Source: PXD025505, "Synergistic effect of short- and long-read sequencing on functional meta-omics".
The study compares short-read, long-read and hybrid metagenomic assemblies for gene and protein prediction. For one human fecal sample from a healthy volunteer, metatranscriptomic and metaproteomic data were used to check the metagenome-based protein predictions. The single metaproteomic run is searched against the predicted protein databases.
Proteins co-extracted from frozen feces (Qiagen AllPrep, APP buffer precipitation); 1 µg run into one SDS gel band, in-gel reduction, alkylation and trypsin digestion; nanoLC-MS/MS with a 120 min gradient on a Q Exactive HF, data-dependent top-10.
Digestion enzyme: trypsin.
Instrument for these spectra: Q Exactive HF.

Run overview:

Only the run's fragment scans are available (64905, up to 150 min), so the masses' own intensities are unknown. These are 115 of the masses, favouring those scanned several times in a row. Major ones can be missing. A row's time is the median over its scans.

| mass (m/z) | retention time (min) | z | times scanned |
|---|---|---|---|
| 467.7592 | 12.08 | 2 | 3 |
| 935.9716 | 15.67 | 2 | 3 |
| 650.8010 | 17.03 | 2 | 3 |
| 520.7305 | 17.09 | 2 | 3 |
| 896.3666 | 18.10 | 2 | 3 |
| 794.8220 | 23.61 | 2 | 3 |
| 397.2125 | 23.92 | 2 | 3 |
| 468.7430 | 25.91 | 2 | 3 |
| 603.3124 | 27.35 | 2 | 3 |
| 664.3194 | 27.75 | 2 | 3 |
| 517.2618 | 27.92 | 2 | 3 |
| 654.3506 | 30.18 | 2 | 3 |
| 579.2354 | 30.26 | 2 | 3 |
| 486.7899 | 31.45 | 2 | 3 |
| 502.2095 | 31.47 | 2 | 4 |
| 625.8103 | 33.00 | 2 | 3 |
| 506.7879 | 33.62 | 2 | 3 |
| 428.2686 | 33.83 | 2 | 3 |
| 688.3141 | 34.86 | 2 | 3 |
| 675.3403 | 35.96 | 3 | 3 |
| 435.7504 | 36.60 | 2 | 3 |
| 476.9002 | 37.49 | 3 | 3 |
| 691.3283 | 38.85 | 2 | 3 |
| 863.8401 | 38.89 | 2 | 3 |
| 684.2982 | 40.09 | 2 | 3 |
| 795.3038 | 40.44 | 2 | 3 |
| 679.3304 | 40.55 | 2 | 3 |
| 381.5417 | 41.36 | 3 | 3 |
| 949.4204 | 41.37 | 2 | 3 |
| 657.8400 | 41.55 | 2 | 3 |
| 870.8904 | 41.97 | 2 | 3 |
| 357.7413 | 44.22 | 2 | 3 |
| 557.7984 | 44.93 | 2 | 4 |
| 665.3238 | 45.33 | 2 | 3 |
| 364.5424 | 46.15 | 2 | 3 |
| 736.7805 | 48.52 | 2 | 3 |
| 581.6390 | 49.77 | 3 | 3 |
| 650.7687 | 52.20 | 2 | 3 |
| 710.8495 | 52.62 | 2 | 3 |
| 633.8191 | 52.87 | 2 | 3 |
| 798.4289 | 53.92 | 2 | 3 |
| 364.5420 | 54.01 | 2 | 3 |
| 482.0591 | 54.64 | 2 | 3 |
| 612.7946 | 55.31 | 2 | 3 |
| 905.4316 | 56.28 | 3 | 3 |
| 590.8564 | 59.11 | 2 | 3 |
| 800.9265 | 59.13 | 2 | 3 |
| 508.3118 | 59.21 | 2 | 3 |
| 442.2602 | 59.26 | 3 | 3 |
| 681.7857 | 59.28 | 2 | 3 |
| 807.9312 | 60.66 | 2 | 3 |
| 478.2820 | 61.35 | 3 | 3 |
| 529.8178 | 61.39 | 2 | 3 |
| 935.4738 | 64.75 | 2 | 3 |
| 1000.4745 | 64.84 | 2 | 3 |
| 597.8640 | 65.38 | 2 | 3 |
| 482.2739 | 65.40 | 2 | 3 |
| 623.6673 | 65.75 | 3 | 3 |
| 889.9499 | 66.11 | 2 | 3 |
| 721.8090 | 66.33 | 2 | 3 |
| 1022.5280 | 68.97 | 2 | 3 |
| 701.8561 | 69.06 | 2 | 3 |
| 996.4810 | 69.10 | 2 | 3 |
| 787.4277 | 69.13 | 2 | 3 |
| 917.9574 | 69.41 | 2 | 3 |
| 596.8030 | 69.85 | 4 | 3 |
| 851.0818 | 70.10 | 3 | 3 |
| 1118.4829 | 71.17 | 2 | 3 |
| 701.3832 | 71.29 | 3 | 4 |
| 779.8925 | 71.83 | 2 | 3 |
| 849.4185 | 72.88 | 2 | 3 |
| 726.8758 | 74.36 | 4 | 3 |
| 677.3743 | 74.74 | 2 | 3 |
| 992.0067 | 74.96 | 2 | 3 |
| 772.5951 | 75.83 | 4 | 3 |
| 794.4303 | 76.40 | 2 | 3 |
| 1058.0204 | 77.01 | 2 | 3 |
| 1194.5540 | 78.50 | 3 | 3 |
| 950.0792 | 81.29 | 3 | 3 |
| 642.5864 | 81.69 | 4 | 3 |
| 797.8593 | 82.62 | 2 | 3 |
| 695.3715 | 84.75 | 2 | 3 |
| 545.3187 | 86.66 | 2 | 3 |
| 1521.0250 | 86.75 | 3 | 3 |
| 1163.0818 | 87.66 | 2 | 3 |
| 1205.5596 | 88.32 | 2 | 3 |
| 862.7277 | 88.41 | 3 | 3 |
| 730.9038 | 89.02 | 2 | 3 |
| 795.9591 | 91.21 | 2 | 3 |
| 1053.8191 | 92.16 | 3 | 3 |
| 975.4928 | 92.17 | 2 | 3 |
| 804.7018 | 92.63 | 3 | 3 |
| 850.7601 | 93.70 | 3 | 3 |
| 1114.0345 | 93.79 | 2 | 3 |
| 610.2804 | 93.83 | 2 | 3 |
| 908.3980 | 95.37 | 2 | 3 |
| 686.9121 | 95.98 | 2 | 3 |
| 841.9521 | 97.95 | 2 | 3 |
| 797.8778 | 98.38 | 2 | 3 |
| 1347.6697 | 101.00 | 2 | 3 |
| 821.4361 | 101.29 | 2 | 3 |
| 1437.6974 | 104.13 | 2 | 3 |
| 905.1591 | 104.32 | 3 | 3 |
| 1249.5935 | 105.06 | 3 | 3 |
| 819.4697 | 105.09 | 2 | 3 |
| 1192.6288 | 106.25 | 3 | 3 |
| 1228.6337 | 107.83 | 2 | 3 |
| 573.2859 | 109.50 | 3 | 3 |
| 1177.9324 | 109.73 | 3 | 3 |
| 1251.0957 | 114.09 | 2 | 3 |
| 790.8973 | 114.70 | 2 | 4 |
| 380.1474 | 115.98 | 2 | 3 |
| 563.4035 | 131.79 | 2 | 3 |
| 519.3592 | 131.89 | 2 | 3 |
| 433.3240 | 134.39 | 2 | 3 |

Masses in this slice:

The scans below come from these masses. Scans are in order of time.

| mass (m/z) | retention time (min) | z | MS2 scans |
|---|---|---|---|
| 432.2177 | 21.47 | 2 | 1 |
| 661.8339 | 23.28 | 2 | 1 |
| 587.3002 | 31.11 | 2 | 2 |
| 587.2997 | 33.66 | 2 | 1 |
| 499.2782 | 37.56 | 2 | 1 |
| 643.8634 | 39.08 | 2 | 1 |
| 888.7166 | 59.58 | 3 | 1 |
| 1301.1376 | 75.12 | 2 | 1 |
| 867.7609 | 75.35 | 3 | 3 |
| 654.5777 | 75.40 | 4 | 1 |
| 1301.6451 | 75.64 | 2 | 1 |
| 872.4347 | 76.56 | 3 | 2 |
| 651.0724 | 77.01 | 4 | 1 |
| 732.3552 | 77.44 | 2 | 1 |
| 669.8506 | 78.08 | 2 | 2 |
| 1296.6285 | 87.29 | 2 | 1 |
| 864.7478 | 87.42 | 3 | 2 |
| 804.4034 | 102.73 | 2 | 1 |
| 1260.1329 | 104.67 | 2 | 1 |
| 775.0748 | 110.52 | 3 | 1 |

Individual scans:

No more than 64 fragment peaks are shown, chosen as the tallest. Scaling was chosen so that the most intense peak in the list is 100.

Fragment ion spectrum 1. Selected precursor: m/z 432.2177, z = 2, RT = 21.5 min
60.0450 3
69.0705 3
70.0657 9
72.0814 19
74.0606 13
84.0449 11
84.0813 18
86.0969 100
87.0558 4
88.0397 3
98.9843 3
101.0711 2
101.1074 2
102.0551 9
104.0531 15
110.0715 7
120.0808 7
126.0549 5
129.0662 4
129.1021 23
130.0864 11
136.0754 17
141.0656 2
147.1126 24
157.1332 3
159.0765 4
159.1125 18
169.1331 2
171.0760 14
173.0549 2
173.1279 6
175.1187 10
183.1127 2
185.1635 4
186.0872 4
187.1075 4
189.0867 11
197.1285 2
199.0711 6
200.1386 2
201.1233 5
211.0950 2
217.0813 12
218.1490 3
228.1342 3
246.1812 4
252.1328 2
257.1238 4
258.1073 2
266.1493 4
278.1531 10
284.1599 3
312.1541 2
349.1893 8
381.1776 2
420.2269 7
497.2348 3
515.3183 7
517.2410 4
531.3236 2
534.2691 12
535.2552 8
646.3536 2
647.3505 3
Proposed sequence: ESINAAMK 95%
Labelled peaks: 60.0450 is imm(S); 84.0449 is imm(E-H2O); 84.0813 is imm(K-NH3); 86.0969 is imm(L/I); 87.0558 is imm(N); 101.1074 is imm(K); 102.0551 is a1; 104.0531 is imm(M); 129.1021 is y1-H2O; 130.0864 is y1-NH3; 147.1126 is y1; 173.1279 is SI-CO internal; 183.1127 is SI-H2O internal; 186.0872 is NA internal; 189.0867 is a2; 199.0711 is b2-H2O; 200.1386 is IN-CO internal; 201.1233 is SI internal; 217.0813 is b2; 228.1342 is IN internal; 257.1238 is NAA internal; 278.1531 is y2; 312.1541 is b3-H2O; 349.1893 is y3; 420.2269 is y4; 497.2348 is b5-H2O; 517.2410 is y5-NH3; 534.2691 is y5; 647.3505 is y6

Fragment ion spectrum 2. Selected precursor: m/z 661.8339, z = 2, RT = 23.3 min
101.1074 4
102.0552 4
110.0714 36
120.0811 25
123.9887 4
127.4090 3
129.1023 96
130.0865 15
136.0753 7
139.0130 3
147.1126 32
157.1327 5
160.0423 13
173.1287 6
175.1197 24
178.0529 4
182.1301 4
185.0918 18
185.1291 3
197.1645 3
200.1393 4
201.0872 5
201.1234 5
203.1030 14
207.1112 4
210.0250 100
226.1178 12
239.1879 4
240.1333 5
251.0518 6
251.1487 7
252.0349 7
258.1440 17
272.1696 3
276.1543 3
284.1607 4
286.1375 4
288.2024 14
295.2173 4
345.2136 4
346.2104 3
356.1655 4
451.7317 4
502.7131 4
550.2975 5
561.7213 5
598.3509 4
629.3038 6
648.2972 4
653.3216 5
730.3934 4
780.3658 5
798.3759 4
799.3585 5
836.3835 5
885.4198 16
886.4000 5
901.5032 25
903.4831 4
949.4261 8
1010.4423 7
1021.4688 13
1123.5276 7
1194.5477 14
Proposed sequence: KALTEADGNFEK 99%
Labelled peaks: 101.1074 is a1; 102.0552 is imm(E); 120.0811 is imm(F); 129.1023 is y1-H2O; 130.0865 is y1-NH3; 147.1126 is y1; 182.1301 is b2-H2O; 200.1393 is b2; 258.1440 is y2-H2O; 276.1543 is y2; 653.3216 is precursor-NH3^2; 1010.4423 is y9; 1123.5276 is y10

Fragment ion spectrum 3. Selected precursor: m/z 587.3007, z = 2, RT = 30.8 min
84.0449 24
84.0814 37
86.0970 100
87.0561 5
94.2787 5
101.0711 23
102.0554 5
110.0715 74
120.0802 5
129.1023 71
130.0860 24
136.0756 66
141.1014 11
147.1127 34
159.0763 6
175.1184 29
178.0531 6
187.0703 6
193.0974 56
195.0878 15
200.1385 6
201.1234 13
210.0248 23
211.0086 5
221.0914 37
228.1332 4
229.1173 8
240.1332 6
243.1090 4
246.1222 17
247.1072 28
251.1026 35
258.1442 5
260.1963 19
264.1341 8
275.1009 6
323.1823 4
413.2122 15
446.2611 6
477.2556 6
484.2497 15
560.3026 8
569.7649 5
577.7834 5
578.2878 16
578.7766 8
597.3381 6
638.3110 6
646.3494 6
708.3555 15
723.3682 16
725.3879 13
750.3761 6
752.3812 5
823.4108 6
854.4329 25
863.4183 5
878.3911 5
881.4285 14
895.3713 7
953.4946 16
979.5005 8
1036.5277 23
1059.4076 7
Proposed sequence: GYVEQLAHEK 99%
Labelled peaks: 84.0449 is imm(E-H2O); 84.0814 is imm(K-NH3); 86.0970 is imm(L/I); 101.0711 is imm(Q); 102.0554 is imm(E); 110.0715 is imm(H); 129.1023 is y1-H2O; 130.0860 is y1-NH3; 136.0756 is imm(Y); 147.1127 is y1; 193.0974 is a2; 201.1234 is VE-CO internal; 221.0914 is b2; 229.1173 is VE internal; 258.1442 is y2-H2O; 413.2122 is y3; 477.2556 is y8^2; 484.2497 is y4; 578.2878 is precursor-H2O^2; 578.7766 is precursor-NH3^2; 597.3381 is y5; 708.3555 is y6-NH3; 725.3879 is y6; 854.4329 is y7; 953.4946 is y8

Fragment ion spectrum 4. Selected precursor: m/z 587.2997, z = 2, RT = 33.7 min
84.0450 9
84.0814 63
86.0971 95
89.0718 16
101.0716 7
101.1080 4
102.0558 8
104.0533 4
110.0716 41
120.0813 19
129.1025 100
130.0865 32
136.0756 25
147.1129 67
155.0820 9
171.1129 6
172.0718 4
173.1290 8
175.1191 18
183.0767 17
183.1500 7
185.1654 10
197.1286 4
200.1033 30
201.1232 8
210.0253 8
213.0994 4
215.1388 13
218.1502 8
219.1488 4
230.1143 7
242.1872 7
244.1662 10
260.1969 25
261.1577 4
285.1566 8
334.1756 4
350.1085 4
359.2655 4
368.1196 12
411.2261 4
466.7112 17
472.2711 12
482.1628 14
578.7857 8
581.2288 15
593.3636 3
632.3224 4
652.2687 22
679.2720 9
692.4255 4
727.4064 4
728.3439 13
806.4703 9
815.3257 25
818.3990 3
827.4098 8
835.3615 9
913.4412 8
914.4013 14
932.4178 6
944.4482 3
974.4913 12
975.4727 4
Proposed sequence: DDHNVAYVIK 99%
Labelled peaks: 84.0814 is imm(K-NH3); 86.0971 is imm(L/I); 101.1080 is imm(K); 110.0716 is imm(H); 129.1025 is y1-H2O; 130.0865 is y1-NH3; 136.0756 is imm(Y); 147.1129 is y1; 171.1129 is VA internal; 242.1872 is y2-H2O; 260.1969 is y2; 285.1566 is NVA internal; 334.1756 is VAY internal; 350.1085 is b3-H2O; 359.2655 is y3; 368.1196 is b3; 472.2711 is y8^2; 482.1628 is b4; 578.7857 is precursor-NH3^2; 581.2288 is b5; 593.3636 is y5; 652.2687 is b6; 692.4255 is y6; 806.4703 is y7; 815.3257 is b7; 914.4013 is b8

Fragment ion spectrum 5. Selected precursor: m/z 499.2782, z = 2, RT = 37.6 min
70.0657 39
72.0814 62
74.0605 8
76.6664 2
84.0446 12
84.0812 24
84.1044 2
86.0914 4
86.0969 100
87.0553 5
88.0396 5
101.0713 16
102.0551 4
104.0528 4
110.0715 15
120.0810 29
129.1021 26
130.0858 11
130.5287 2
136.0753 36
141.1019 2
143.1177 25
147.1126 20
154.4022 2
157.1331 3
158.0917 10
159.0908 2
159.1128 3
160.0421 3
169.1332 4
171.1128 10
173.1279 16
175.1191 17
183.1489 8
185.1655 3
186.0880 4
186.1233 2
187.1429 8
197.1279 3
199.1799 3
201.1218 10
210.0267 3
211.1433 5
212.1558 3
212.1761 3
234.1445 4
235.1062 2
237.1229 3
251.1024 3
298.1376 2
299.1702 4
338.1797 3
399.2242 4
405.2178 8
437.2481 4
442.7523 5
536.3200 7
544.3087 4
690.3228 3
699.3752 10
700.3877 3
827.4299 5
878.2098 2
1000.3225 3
Proposed sequence: AVQYVVYR 99%
Labelled peaks: 72.0814 is imm(V); 84.0446 is imm(Q-NH3); 101.0713 is imm(Q); 136.0753 is imm(Y); 143.1177 is a2; 158.0917 is y1-NH3; 171.1128 is b2; 175.1191 is y1; 299.1702 is b3; 338.1797 is y2; 437.2481 is y3; 536.3200 is y4; 699.3752 is y5; 827.4299 is y6

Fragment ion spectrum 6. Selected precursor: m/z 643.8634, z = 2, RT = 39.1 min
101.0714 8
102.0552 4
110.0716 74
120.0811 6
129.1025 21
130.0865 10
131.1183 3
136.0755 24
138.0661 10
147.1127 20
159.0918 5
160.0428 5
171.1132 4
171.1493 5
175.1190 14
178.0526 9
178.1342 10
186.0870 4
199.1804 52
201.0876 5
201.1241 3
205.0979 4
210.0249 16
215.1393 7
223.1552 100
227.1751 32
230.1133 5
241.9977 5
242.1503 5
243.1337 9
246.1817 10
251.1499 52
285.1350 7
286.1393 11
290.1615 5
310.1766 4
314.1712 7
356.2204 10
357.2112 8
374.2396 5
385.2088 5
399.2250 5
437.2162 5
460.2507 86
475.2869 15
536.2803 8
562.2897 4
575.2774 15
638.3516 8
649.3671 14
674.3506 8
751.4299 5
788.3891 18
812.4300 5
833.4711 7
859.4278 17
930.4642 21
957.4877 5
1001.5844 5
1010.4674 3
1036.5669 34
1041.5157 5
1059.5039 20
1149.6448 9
Proposed sequence: HIGEVLYTQVK 90%
Labelled peaks: 101.0714 is imm(Q); 102.0552 is imm(E); 110.0716 is imm(H); 129.1025 is y1-H2O; 130.0865 is y1-NH3; 136.0755 is imm(Y); 147.1127 is y1; 171.1132 is IG internal; 223.1552 is a2; 230.1133 is TQ internal; 246.1817 is y2; 251.1499 is b2; 286.1393 is GEV internal; 290.1615 is b3-H2O; 357.2112 is y3-NH3; 374.2396 is y3; 399.2250 is IGEV internal; 437.2162 is b4; 475.2869 is y4; 536.2803 is b5; 562.2897 is b10-NH3^2; 638.3516 is y5; 649.3671 is b6; 751.4299 is y6; 812.4300 is b7; 833.4711 is y7-NH3; 1036.5669 is y9; 1149.6448 is y10
Likely also present: ILEAANVDPSTR (2+, m/z 643.34): 175.1190 is y1; 227.1751 is b2; 356.2204 is b3; 460.2507 is y4; 575.2774 is y5; 674.3506 is y6; 788.3891 is y7; 859.4278 is y8; 930.4642 is y9; 1059.5039 is y10

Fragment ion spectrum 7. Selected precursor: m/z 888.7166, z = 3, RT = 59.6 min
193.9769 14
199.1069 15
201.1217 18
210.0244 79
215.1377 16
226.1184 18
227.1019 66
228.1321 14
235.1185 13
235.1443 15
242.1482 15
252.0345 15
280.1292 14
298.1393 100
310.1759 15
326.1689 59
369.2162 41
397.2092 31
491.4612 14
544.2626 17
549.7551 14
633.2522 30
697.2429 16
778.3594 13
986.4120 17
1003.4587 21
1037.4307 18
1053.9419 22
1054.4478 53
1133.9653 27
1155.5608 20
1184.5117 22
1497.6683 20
Proposed sequence: APEVC[Carbamidomethyl]PTC[Carbamidomethyl]NHPQSYFEIHAENY isolated at M+1 90%
Labelled peaks: 280.1292 is b3-H2O; 298.1393 is b3; 326.1689 is PEV internal; 397.2092 is b4; 633.2522 is y5; 1053.9419 is y17^2; 1054.4478 is y17^2 M+1; 1133.9653 is y18^2; 1184.5117 is b20^2; 1497.6683 is y12

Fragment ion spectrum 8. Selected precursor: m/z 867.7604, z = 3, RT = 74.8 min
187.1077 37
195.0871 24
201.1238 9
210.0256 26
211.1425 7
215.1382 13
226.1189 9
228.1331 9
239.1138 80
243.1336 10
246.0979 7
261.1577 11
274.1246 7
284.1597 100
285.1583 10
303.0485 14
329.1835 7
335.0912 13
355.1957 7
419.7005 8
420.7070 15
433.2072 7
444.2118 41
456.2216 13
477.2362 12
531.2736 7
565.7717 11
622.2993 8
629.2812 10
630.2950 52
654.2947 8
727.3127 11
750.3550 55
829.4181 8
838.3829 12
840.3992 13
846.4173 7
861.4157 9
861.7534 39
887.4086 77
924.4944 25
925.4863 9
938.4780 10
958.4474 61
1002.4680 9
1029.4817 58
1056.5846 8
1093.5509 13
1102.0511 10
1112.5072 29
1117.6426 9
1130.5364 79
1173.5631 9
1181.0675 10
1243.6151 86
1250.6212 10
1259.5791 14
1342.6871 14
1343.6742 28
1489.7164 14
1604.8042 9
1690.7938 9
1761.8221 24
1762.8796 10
Proposed sequence: HTC[Carbamidomethyl]GGTLIASNFVLTAAHC[Carbamidomethyl]ISNTR 99%
Labelled peaks: 201.1238 is IS internal; 215.1382 is TL internal; 239.1138 is b2; 420.7070 is b8^2; 444.2118 is y7^2; 456.2216 is b9^2; 477.2362 is y4; 565.7717 is y10^2; 630.2950 is b12^2; 727.3127 is b7; 750.3550 is y6; 840.3992 is b8; 861.7534 is precursor-H2O^3; 887.4086 is y7; 958.4474 is y8; 1029.4817 is y9; 1093.5509 is y21-NH3^2; 1102.0511 is y21^2; 1112.5072 is b11; 1130.5364 is y10; 1173.5631 is y22-NH3^2; 1243.6151 is y11; 1259.5791 is b12; 1342.6871 is y12

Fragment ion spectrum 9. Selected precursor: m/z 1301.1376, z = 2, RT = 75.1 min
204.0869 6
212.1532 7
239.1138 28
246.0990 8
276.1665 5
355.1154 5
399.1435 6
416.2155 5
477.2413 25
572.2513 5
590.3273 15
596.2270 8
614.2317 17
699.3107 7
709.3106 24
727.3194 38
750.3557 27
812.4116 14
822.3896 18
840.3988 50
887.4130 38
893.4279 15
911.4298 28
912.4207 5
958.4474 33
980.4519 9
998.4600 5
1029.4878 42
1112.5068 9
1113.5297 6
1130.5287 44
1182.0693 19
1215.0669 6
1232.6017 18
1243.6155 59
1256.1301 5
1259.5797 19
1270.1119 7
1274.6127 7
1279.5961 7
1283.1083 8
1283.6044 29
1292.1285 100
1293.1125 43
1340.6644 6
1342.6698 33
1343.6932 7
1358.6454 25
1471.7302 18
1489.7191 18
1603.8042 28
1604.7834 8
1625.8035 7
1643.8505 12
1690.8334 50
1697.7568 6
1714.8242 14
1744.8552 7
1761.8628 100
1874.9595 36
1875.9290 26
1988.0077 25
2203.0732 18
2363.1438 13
The same neutral mass as scan 8, at another charge and at about the same time. Recurring here: scan 8's y4, y6, y7, y8, y9, y10, y11 and y12.
Proposed sequence: HTC[Carbamidomethyl]GGTLIASNFVLTAAHC[Carbamidomethyl]ISNTR 99%
Labelled peaks: 239.1138 is b2; 276.1665 is y2; 399.1435 is b3; 416.2155 is ISNT internal; 477.2413 is y4; 590.3273 is y5; 596.2270 is b6-H2O; 614.2317 is b6; 709.3106 is b7-H2O; 727.3194 is b7; 750.3557 is y6; 822.3896 is b8-H2O; 840.3988 is b8; 887.4130 is y7; 893.4279 is b9-H2O; 911.4298 is b9; 958.4474 is y8; 980.4519 is b10-H2O; 998.4600 is b10; 1029.4878 is y9; 1112.5068 is b11; 1113.5297 is y10-NH3; 1130.5287 is y10; 1182.0693 is y22^2; 1232.6017 is y23^2; 1243.6155 is y11; 1259.5797 is b12; 1292.1285 is precursor-H2O^2; 1340.6644 is b13-H2O; 1342.6698 is y12; 1358.6454 is b13; 1471.7302 is b14; 1603.8042 is y14; 1625.8035 is b16-H2O; 1690.8334 is y15; 1714.8242 is b17; 1744.8552 is y16-NH3; 1761.8628 is y16; 1874.9595 is y17; 1988.0077 is y18; 2363.1438 is y22

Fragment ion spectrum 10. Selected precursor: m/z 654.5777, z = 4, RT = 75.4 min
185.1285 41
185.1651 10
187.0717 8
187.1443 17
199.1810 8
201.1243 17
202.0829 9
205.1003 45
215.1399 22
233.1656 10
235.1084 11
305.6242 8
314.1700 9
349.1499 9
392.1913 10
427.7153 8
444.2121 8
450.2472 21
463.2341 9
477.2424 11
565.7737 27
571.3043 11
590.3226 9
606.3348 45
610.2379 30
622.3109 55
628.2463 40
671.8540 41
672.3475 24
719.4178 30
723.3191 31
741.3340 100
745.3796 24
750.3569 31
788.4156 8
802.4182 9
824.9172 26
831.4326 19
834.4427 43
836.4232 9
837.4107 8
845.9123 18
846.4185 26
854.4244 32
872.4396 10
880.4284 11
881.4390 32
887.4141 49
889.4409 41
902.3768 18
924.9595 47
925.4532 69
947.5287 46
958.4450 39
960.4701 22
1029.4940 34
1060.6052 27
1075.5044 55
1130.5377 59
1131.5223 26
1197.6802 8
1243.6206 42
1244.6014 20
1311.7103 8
Against scan 9, the neutral mass is about 14.02 Da heavier. The peaks in common include that scan's y4, y5, y6, y7, y8, y9, y10 and y11. Shifted by that mass: that scan's b6 to 628.2463, b7 to 741.3340, b8 to 854.4244, b9 to 925.4532.
Proposed sequence: HTC[Propionamide]GGTLIASNFVLTAAHC[Carbamidomethyl]ISNTR 65%; alternatively anything else 35%
Labelled peaks: 185.1285 is IA internal; 187.1443 is TL-CO internal; 201.1243 is IS internal; 202.0829 is SN internal; 215.1399 is TL internal; 305.6242 is b6-H2O^2; 349.1499 is SNF internal; 427.7153 is b8^2; 444.2121 is y7^2; 463.2341 is b9^2; 477.2424 is y4; 565.7737 is y10^2; 590.3226 is y5; 610.2379 is b6-H2O; 622.3109 is y11^2; 628.2463 is b6; 671.8540 is y12^2; 723.3191 is b7-H2O; 741.3340 is b7; 745.3796 is y13^2; 750.3569 is y6; 802.4182 is y14^2; 836.4232 is b8-H2O; 837.4107 is y15-NH3^2; 845.9123 is y15^2; 846.4185 is y15^2 M+1; 854.4244 is b8; 872.4396 is y16-H2O^2; 881.4390 is y16^2; 887.4141 is y7; 924.9595 is b18-NH3^2; 925.4532 is b9; 958.4450 is y8; 1029.4940 is y9; 1130.5377 is y10; 1243.6206 is y11

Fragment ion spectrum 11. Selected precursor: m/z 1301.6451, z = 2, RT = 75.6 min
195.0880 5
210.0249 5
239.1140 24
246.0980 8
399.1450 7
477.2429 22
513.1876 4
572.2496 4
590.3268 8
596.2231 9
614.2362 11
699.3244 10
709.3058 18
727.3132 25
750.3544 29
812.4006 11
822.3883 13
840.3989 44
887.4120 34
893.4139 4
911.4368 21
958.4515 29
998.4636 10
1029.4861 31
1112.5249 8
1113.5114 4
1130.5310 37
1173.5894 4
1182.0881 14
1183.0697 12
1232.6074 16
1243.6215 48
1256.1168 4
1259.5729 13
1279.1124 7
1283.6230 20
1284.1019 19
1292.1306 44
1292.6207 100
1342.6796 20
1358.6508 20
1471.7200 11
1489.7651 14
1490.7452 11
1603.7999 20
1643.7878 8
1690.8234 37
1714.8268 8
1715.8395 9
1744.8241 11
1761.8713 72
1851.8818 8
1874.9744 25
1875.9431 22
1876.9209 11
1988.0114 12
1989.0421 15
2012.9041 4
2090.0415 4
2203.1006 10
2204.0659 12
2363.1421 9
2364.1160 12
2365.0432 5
Proposed sequence: HTC[Carbamidomethyl]GGTLIASNFVLTAAHC[Carbamidomethyl]ISNTR isolated at M+1 99%
Labelled peaks: 239.1140 is b2; 399.1450 is b3; 477.2429 is y4; 513.1876 is b5; 590.3268 is y5; 596.2231 is b6-H2O; 614.2362 is b6; 699.3244 is a7; 709.3058 is b7-H2O; 727.3132 is b7; 750.3544 is y6; 812.4006 is a8; 822.3883 is b8-H2O; 840.3989 is b8; 887.4120 is y7; 893.4139 is b9-H2O; 911.4368 is b9; 958.4515 is y8; 998.4636 is b10; 1029.4861 is y9; 1112.5249 is b11; 1113.5114 is y10-NH3; 1130.5310 is y10; 1173.5894 is y22-NH3^2; 1182.0881 is y22^2; 1232.6074 is y23^2; 1243.6215 is y11; 1259.5729 is b12; 1292.1306 is precursor-H2O^2; 1292.6207 is precursor-NH3^2; 1342.6796 is y12; 1358.6508 is b13; 1471.7200 is b14; 1489.7651 is y13; 1603.7999 is y14; 1690.8234 is y15; 1714.8268 is b17; 1715.8395 is b17 M+1; 1744.8241 is y16-NH3; 1761.8713 is y16; 1851.8818 is b18; 1874.9744 is y17; 1988.0114 is y18; 2203.1006 is y21; 2363.1421 is y22

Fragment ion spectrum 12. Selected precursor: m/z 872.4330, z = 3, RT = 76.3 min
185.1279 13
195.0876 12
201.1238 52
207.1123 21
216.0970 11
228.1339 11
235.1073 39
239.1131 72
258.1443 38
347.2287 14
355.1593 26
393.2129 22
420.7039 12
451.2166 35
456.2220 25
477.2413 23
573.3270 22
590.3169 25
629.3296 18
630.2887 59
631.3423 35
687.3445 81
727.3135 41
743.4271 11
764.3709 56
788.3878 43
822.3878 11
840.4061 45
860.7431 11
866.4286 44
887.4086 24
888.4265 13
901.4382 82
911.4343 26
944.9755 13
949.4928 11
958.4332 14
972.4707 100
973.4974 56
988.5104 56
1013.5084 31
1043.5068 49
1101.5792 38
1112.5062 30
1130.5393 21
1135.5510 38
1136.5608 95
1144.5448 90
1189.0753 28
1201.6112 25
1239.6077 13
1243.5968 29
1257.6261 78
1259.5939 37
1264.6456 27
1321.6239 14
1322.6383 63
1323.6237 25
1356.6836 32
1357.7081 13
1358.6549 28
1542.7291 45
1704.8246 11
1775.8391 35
Against scan 9, this peptide measures about 14.02 Da heavier. Recurring here: scan 9's b7, b8, b9, b11, b12, b13, y4 and y5. Moved by the same mass: scan 9's y6 to 764.3709, y7 to 901.4382, y8 to 972.4707, y9 to 1043.5068, y10 to 1144.5448.
Proposed sequence: HTC[Carbamidomethyl]GGTLIASNFVLTAAHC[Propionamide]ISNTR 90%
Labelled peaks: 185.1279 is IA internal; 201.1238 is IS internal; 216.0970 is NT internal; 239.1131 is b2; 355.1593 is b7-H2O^2; 420.7039 is b8^2; 451.2166 is y7^2; 456.2220 is b9^2; 477.2413 is y4; 590.3169 is y5; 629.3296 is y11^2; 630.2887 is b12^2; 727.3135 is b7; 764.3709 is y6; 822.3878 is b8-H2O; 840.4061 is b8; 866.4286 is precursor-H2O^3; 888.4265 is y16^2; 901.4382 is y7; 911.4343 is b9; 944.9755 is y17^2; 972.4707 is y8; 1043.5068 is y9; 1112.5062 is b11; 1144.5448 is y10; 1189.0753 is y22^2; 1239.6077 is y23^2; 1257.6261 is y11; 1259.5939 is b12; 1356.6836 is y12; 1358.6549 is b13; 1704.8246 is y15

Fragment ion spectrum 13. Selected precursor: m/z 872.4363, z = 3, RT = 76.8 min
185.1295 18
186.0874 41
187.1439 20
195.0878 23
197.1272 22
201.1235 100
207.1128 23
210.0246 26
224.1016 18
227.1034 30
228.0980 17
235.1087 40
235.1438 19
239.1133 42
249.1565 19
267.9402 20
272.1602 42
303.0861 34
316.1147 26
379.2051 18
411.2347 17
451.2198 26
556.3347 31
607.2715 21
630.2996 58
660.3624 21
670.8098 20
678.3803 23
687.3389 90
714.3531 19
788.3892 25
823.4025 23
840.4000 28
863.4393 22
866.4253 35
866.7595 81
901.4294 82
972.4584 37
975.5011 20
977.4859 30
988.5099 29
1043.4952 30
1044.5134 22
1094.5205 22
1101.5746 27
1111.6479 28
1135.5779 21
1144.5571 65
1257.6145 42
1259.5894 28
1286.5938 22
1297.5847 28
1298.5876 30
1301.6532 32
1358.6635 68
Proposed sequence: HTC[Carbamidomethyl]GGTLIASNFVLTAAHC[Carbamidomethyl]ISNTR[Methyl] 35%; alternatively anything else 65%
Labelled peaks: 239.1133 is b2; 272.1602 is GTL internal; 451.2198 is y7^2; 630.2996 is b12^2; 840.4000 is b8; 866.4253 is precursor-H2O^3; 866.7595 is precursor-NH3^3; 901.4294 is y7; 972.4584 is y8; 1043.4952 is y9; 1094.5205 is b11-H2O; 1144.5571 is y10; 1257.6145 is y11; 1259.5894 is b12; 1358.6635 is b13

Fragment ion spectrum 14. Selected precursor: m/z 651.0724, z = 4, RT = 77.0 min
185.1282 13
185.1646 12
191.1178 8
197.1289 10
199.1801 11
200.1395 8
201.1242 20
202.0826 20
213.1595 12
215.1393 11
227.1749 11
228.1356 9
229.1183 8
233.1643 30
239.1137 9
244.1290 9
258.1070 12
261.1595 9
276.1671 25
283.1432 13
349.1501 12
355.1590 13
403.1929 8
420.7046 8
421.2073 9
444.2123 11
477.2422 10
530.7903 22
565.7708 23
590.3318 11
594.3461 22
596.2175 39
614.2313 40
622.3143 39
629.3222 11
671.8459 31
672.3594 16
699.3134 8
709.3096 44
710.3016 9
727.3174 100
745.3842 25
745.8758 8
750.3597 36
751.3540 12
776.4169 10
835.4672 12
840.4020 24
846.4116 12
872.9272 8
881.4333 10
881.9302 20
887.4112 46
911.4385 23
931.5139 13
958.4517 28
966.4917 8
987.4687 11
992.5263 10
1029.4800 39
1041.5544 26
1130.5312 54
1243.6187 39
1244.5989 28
Same neutral mass as scan 9, in a different charge state, but 2 min later. Shared peaks include that scan's y4, y5, y6, y7, y8, y9, y10 and y11.
Proposed sequence: HTC[Carbamidomethyl]GGTLIASNFVLTAAHC[Carbamidomethyl]ISNTR 99%
Labelled peaks: 185.1282 is IA internal; 185.1646 is VL-CO internal; 197.1289 is TL-H2O internal; 199.1801 is LI-CO internal; 201.1242 is IS internal; 202.0826 is SN internal; 213.1595 is VL internal; 215.1393 is TL internal; 227.1749 is LI internal; 239.1137 is b2; 244.1290 is TAA internal; 276.1671 is y2; 349.1501 is SNF internal; 355.1590 is b7-H2O^2; 420.7046 is b8^2; 421.2073 is b8^2 M+1; 444.2123 is y7^2; 477.2422 is y4; 565.7708 is y10^2; 590.3318 is y5; 596.2175 is b6-H2O; 614.2313 is b6; 622.3143 is y11^2; 671.8459 is y12^2; 709.3096 is b7-H2O; 727.3174 is b7; 745.3842 is y13^2; 750.3597 is y6; 840.4020 is b8; 872.9272 is y16-NH3^2; 881.4333 is y16^2; 881.9302 is y16^2 M+1; 887.4112 is y7; 911.4385 is b9; 958.4517 is y8; 1029.4800 is y9; 1130.5312 is y10; 1243.6187 is y11

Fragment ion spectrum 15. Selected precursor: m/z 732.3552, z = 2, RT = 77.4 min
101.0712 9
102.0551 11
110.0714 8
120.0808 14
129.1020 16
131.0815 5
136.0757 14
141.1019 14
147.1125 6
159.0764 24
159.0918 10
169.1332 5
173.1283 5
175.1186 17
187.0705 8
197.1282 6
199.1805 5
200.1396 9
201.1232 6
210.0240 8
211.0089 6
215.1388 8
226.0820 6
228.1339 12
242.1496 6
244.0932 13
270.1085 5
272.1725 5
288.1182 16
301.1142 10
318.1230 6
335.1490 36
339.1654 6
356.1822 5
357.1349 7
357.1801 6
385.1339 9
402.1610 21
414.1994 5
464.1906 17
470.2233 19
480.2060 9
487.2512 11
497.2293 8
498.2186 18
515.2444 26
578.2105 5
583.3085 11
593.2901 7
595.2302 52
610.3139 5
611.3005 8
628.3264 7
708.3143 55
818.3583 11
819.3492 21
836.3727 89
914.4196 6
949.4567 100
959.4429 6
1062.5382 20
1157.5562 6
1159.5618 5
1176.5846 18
Proposed sequence: TGENLLQIMEC[Carbamidomethyl]R 99%
Labelled peaks: 101.0712 is imm(Q); 102.0551 is imm(E); 131.0815 is a2; 159.0764 is b2; 175.1186 is y1; 187.0705 is GE internal; 200.1396 is NL-CO internal; 226.0820 is EN-H2O internal; 228.1339 is NL internal; 242.1496 is LQ internal; 244.0932 is EN internal; 270.1085 is b3-H2O; 288.1182 is b3; 301.1142 is GEN internal; 318.1230 is y2-NH3; 335.1490 is y2; 385.1339 is b4-NH3; 402.1610 is b4; 414.1994 is GENL internal; 464.1906 is y3; 487.2512 is a5; 497.2293 is b5-H2O; 498.2186 is b5-NH3; 515.2444 is b5; 578.2105 is y4-NH3; 595.2302 is y4; 610.3139 is b6-H2O; 611.3005 is b6-NH3; 628.3264 is b6; 708.3143 is y5; 818.3583 is y6-H2O; 819.3492 is y6-NH3; 836.3727 is y6; 949.4567 is y7; 1062.5382 is y8; 1159.5618 is y9-NH3; 1176.5846 is y9

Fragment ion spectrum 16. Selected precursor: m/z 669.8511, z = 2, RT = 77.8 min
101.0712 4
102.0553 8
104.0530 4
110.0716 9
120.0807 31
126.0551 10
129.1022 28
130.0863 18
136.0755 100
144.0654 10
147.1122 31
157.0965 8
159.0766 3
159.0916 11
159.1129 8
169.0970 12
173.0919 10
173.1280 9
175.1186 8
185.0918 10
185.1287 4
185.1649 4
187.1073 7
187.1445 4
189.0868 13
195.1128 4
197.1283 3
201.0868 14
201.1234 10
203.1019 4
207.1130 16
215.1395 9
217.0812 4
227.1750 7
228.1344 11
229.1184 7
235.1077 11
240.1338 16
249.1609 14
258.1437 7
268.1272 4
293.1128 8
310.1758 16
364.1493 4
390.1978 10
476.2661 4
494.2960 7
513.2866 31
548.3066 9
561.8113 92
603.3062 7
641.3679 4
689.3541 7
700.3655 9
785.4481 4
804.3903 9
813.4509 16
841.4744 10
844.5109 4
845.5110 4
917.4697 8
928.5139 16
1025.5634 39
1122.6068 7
Proposed sequence: DTPPSSIFALYK 99%
Labelled peaks: 120.0807 is imm(F); 129.1022 is y1-H2O; 130.0863 is y1-NH3; 136.0755 is imm(Y); 147.1122 is y1; 157.0965 is PS-CO internal; 173.1280 is SI-CO internal; 185.0918 is PS internal; 185.1287 is AL internal; 189.0868 is a2; 195.1128 is PP internal; 201.1234 is SI internal; 217.0812 is b2; 310.1758 is y2; 494.2960 is y4; 513.2866 is y9^2; 561.8113 is y10^2; 641.3679 is y5; 841.4744 is y7; 928.5139 is y8; 1025.5634 is y9; 1122.6068 is y10

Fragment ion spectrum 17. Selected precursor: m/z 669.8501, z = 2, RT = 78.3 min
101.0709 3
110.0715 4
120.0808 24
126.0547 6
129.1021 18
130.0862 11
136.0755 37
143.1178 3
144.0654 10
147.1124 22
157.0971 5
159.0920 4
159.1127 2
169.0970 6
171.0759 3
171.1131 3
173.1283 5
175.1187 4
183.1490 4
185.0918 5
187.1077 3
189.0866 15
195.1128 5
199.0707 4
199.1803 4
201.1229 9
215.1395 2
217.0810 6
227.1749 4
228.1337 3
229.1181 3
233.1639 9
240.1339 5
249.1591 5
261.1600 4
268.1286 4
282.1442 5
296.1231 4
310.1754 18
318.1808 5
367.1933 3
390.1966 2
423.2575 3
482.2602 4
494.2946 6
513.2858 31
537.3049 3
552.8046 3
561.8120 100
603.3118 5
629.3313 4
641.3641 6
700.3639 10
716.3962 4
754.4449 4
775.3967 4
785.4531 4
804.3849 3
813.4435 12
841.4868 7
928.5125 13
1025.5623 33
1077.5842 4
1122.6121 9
The same precursor as scan 16. Recurring here: that scan's y4, y5, y7, y8, y9, y9^2, y10 and y10^2.
Proposed sequence: DTPPSSIFALYK 99%
Labelled peaks: 120.0808 is imm(F); 129.1021 is y1-H2O; 130.0862 is y1-NH3; 136.0755 is imm(Y); 147.1124 is y1; 157.0971 is PS-CO internal; 173.1283 is SI-CO internal; 185.0918 is PS internal; 189.0866 is a2; 195.1128 is PP internal; 199.0707 is b2-H2O; 201.1229 is SI internal; 217.0810 is b2; 233.1639 is IF-CO internal; 261.1600 is IF internal; 282.1442 is PPS internal; 296.1231 is b3-H2O; 310.1754 is y2; 423.2575 is y3; 482.2602 is PPSSI internal; 494.2946 is y4; 513.2858 is y9^2; 552.8046 is y10-H2O^2; 561.8120 is y10^2; 603.3118 is PSSIFA internal; 629.3313 is PPSSIF internal; 641.3641 is y5; 754.4449 is y6; 841.4868 is y7; 928.5125 is y8; 1025.5623 is y9; 1122.6121 is y10

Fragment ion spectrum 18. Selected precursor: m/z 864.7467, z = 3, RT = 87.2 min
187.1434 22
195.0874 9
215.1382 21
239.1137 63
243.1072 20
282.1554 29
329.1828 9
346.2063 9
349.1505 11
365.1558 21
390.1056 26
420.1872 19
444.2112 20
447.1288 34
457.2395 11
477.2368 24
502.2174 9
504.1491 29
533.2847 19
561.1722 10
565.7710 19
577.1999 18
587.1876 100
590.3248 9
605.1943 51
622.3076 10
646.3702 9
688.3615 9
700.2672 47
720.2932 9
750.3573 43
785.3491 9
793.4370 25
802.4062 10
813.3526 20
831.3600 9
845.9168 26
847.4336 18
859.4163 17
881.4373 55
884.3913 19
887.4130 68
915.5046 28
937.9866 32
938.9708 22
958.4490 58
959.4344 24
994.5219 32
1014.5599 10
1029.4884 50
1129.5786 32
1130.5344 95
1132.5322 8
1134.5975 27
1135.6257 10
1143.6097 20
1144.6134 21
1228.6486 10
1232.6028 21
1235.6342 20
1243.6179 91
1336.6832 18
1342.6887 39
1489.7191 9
Against scan 8, this peptide measures about 9.04 Da lighter. Recurring here: scan 8's y7, y7^2, y8, y9, y10, y10^2, y11 and y12. Shifted by that mass: that scan's b8 to 831.3600.
Proposed sequence: HTC[Trioxidation]GGTLIASNFVLTAAHC[Carbamidomethyl]ISNTR 90%
Labelled peaks: 187.1434 is TL-CO internal; 215.1382 is TL internal; 239.1137 is b2; 329.1828 is GGTL internal; 349.1505 is SNF internal; 390.1056 is b3; 420.1872 is ASNF internal; 444.2112 is y7^2; 447.1288 is b4; 477.2368 is y4; 504.1491 is b5; 565.7710 is y10^2; 577.1999 is a6; 587.1876 is b6-H2O; 590.3248 is y5; 605.1943 is b6; 622.3076 is y11^2; 700.2672 is b7-H2O; 750.3573 is y6; 802.4062 is y14^2; 813.3526 is b8-H2O; 831.3600 is b8; 845.9168 is y15^2; 881.4373 is y16^2; 884.3913 is b9-H2O; 887.4130 is y7; 937.9866 is y17^2; 958.4490 is y8; 994.5219 is y18^2; 1029.4884 is y9; 1130.5344 is y10; 1243.6179 is y11; 1342.6887 is y12

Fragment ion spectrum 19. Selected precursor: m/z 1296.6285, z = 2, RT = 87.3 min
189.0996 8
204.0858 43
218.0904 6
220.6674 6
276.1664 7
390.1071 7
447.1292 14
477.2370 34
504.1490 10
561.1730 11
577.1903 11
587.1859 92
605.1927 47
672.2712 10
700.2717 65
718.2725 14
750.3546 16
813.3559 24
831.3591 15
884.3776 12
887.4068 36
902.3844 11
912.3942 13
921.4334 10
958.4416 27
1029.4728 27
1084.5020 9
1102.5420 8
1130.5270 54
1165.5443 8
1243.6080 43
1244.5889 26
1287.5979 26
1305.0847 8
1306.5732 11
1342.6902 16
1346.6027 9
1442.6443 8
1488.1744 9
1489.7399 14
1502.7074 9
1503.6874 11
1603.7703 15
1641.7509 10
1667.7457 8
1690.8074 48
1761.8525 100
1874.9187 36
Same neutral mass as scan 18, at another charge and at about the same time. Shared peaks include that scan's y4, y6, y7, y8, y9, y10, y11 and y12.
Proposed sequence: HTC[Trioxidation]GGTLIASNFVLTAAHC[Carbamidomethyl]ISNTR 85%; alternatively anything else 15%
Labelled peaks: 276.1664 is y2; 390.1071 is b3; 447.1292 is b4; 477.2370 is y4; 504.1490 is b5; 587.1859 is b6-H2O; 605.1927 is b6; 700.2717 is b7-H2O; 718.2725 is b7; 750.3546 is y6; 813.3559 is b8-H2O; 831.3591 is b8; 884.3776 is b9-H2O; 887.4068 is y7; 902.3844 is b9; 958.4416 is y8; 1029.4728 is y9; 1130.5270 is y10; 1243.6080 is y11; 1287.5979 is precursor-H2O^2; 1342.6902 is y12; 1489.7399 is y13; 1603.7703 is y14; 1690.8074 is y15; 1761.8525 is y16; 1874.9187 is y17

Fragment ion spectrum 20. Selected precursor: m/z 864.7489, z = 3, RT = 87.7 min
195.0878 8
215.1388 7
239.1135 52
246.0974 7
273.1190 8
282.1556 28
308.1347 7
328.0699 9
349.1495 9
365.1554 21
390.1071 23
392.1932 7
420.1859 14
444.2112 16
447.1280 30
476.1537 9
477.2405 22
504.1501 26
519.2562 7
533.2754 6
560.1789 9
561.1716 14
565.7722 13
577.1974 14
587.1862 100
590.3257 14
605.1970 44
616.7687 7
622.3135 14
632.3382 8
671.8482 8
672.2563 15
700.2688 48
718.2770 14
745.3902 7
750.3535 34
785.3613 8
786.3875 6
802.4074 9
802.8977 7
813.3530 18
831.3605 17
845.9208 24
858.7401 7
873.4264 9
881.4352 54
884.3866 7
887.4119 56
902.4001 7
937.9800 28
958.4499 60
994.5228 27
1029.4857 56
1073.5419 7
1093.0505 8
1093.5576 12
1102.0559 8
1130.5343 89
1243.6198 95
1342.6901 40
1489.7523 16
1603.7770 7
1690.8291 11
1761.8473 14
Same precursor as scan 18. The peaks in common include that scan's y11, y11^2, y12, y14^2, y15^2, y16^2, y17^2 and y18^2.
Proposed sequence: HTC[Trioxidation]GGTLIASNFVLTAAHC[Carbamidomethyl]ISNTR 90%
Labelled peaks: 215.1388 is TL internal; 239.1135 is b2; 273.1190 is ASN internal; 349.1495 is SNF internal; 390.1071 is b3; 420.1859 is ASNF internal; 444.2112 is y7^2; 447.1280 is b4; 476.1537 is a5; 477.2405 is y4; 504.1501 is b5; 565.7722 is y10^2; 587.1862 is b6-H2O; 590.3257 is y5; 605.1970 is b6; 616.7687 is b12-H2O^2; 622.3135 is y11^2; 671.8482 is y12^2; 700.2688 is b7-H2O; 718.2770 is b7; 750.3535 is y6; 802.4074 is y14^2; 813.3530 is b8-H2O; 831.3605 is b8; 845.9208 is y15^2; 858.7401 is precursor-H2O^3; 881.4352 is y16^2; 884.3866 is b9-H2O; 887.4119 is y7; 902.4001 is b9; 937.9800 is y17^2; 958.4499 is y8; 994.5228 is y18^2; 1029.4857 is y9; 1093.0505 is y21-H2O^2; 1093.5576 is y21-NH3^2; 1102.0559 is y21^2; 1130.5343 is y10; 1243.6198 is y11; 1342.6901 is y12; 1489.7523 is y13; 1690.8291 is y15; 1761.8473 is y16

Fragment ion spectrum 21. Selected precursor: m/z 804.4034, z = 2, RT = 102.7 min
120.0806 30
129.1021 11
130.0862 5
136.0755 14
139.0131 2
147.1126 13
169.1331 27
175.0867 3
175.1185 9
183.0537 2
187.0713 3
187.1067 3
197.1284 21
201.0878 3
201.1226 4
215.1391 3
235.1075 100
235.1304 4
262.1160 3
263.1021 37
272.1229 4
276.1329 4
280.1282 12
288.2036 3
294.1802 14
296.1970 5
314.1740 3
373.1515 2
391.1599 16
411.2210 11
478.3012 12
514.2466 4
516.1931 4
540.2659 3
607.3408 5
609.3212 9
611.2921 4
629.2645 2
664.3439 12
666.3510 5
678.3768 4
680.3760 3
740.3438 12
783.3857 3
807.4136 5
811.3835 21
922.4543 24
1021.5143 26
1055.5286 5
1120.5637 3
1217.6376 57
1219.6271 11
Proposed sequence: DFQPVVDEAEALFK 99%
Labelled peaks: 120.0806 is imm(F); 129.1021 is y1-H2O; 130.0862 is y1-NH3; 147.1126 is y1; 169.1331 is PV-CO internal; 197.1284 is PV internal; 201.0878 is EA internal; 235.1075 is a2; 263.1021 is b2; 272.1229 is AEA internal; 276.1329 is FQ internal; 294.1802 is y2; 296.1970 is PVV internal; 373.1515 is b3-H2O; 391.1599 is b3; 411.2210 is PVVD internal; 478.3012 is y4; 540.2659 is PVVDE internal; 607.3408 is y5; 609.3212 is y11^2; 664.3439 is y12-H2O^2; 678.3768 is y6; 807.4136 is y7; 922.4543 is y8; 1021.5143 is y9; 1217.6376 is y11

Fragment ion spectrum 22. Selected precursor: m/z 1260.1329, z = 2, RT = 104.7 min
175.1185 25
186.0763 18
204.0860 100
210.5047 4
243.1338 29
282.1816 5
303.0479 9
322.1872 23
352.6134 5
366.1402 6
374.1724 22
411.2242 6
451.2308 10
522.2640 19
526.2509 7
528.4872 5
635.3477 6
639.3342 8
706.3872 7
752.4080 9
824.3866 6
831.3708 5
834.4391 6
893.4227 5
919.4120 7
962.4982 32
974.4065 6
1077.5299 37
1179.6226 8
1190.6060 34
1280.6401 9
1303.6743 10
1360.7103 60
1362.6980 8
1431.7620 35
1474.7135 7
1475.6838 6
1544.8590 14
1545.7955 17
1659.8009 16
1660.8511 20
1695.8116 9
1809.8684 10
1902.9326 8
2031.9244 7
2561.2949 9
Proposed sequence: IEMLENEDLAGLIDQQALAEFR isolated at M+1 99%
Labelled peaks: 175.1185 is y1; 243.1338 is b2; 322.1872 is y2; 374.1724 is b3; 451.2308 is y3; 522.2640 is y4; 635.3477 is y5; 706.3872 is y6; 834.4391 is y7; 962.4982 is y8; 974.4065 is b8; 1077.5299 is y9; 1190.6060 is y10; 1303.6743 is y11; 1360.7103 is y12; 1431.7620 is y13; 1544.8590 is y14; 1902.9326 is y17

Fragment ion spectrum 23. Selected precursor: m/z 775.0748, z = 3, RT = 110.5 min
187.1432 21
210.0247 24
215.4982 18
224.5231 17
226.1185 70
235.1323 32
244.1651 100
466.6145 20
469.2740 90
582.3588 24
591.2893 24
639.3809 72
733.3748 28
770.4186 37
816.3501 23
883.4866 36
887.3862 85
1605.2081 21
Proposed sequence: EGGC[Carbamidomethyl]LADIAPTLLEIMGLPQPK 90%
Labelled peaks: 226.1185 is PQ internal; 244.1651 is y2; 469.2740 is y4; 582.3588 is y5; 639.3809 is y6; 770.4186 is y7; 816.3501 is b8; 887.3862 is b9

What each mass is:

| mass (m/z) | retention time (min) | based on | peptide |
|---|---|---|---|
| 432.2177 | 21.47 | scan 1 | ESINAAMK |
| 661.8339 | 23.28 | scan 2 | KALTEADGNFEK |
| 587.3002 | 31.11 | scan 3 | GYVEQLAHEK |
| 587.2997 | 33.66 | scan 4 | DDHNVAYVIK |
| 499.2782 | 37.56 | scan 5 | AVQYVVYR |
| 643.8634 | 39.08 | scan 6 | HIGEVLYTQVK |
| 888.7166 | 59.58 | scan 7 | APEVC[Carbamidomethyl]PTC[Carbamidomethyl]NHPQSYFEIHAENY isolated at M+1 |
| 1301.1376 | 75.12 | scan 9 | HTC[Carbamidomethyl]GGTLIASNFVLTAAHC[Carbamidomethyl]ISNTR |
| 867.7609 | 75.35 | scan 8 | HTC[Carbamidomethyl]GGTLIASNFVLTAAHC[Carbamidomethyl]ISNTR |
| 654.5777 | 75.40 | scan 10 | HTC[Propionamide]GGTLIASNFVLTAAHC[Carbamidomethyl]ISNTR (uncertain) |
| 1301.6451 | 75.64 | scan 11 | HTC[Carbamidomethyl]GGTLIASNFVLTAAHC[Carbamidomethyl]ISNTR isolated at M+1 |
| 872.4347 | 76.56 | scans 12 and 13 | HTC[Carbamidomethyl]GGTLIASNFVLTAAHC[Propionamide]ISNTR |
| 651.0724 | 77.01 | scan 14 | HTC[Carbamidomethyl]GGTLIASNFVLTAAHC[Carbamidomethyl]ISNTR |
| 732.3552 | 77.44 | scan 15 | TGENLLQIMEC[Carbamidomethyl]R |
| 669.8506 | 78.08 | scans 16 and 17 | DTPPSSIFALYK |
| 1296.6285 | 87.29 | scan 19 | HTC[Trioxidation]GGTLIASNFVLTAAHC[Carbamidomethyl]ISNTR |
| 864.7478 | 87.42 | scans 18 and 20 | HTC[Trioxidation]GGTLIASNFVLTAAHC[Carbamidomethyl]ISNTR |
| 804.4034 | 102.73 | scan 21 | DFQPVVDEAEALFK |
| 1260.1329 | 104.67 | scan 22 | IEMLENEDLAGLIDQQALAEFR isolated at M+1 |
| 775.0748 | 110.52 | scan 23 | EGGC[Carbamidomethyl]LADIAPTLLEIMGLPQPK |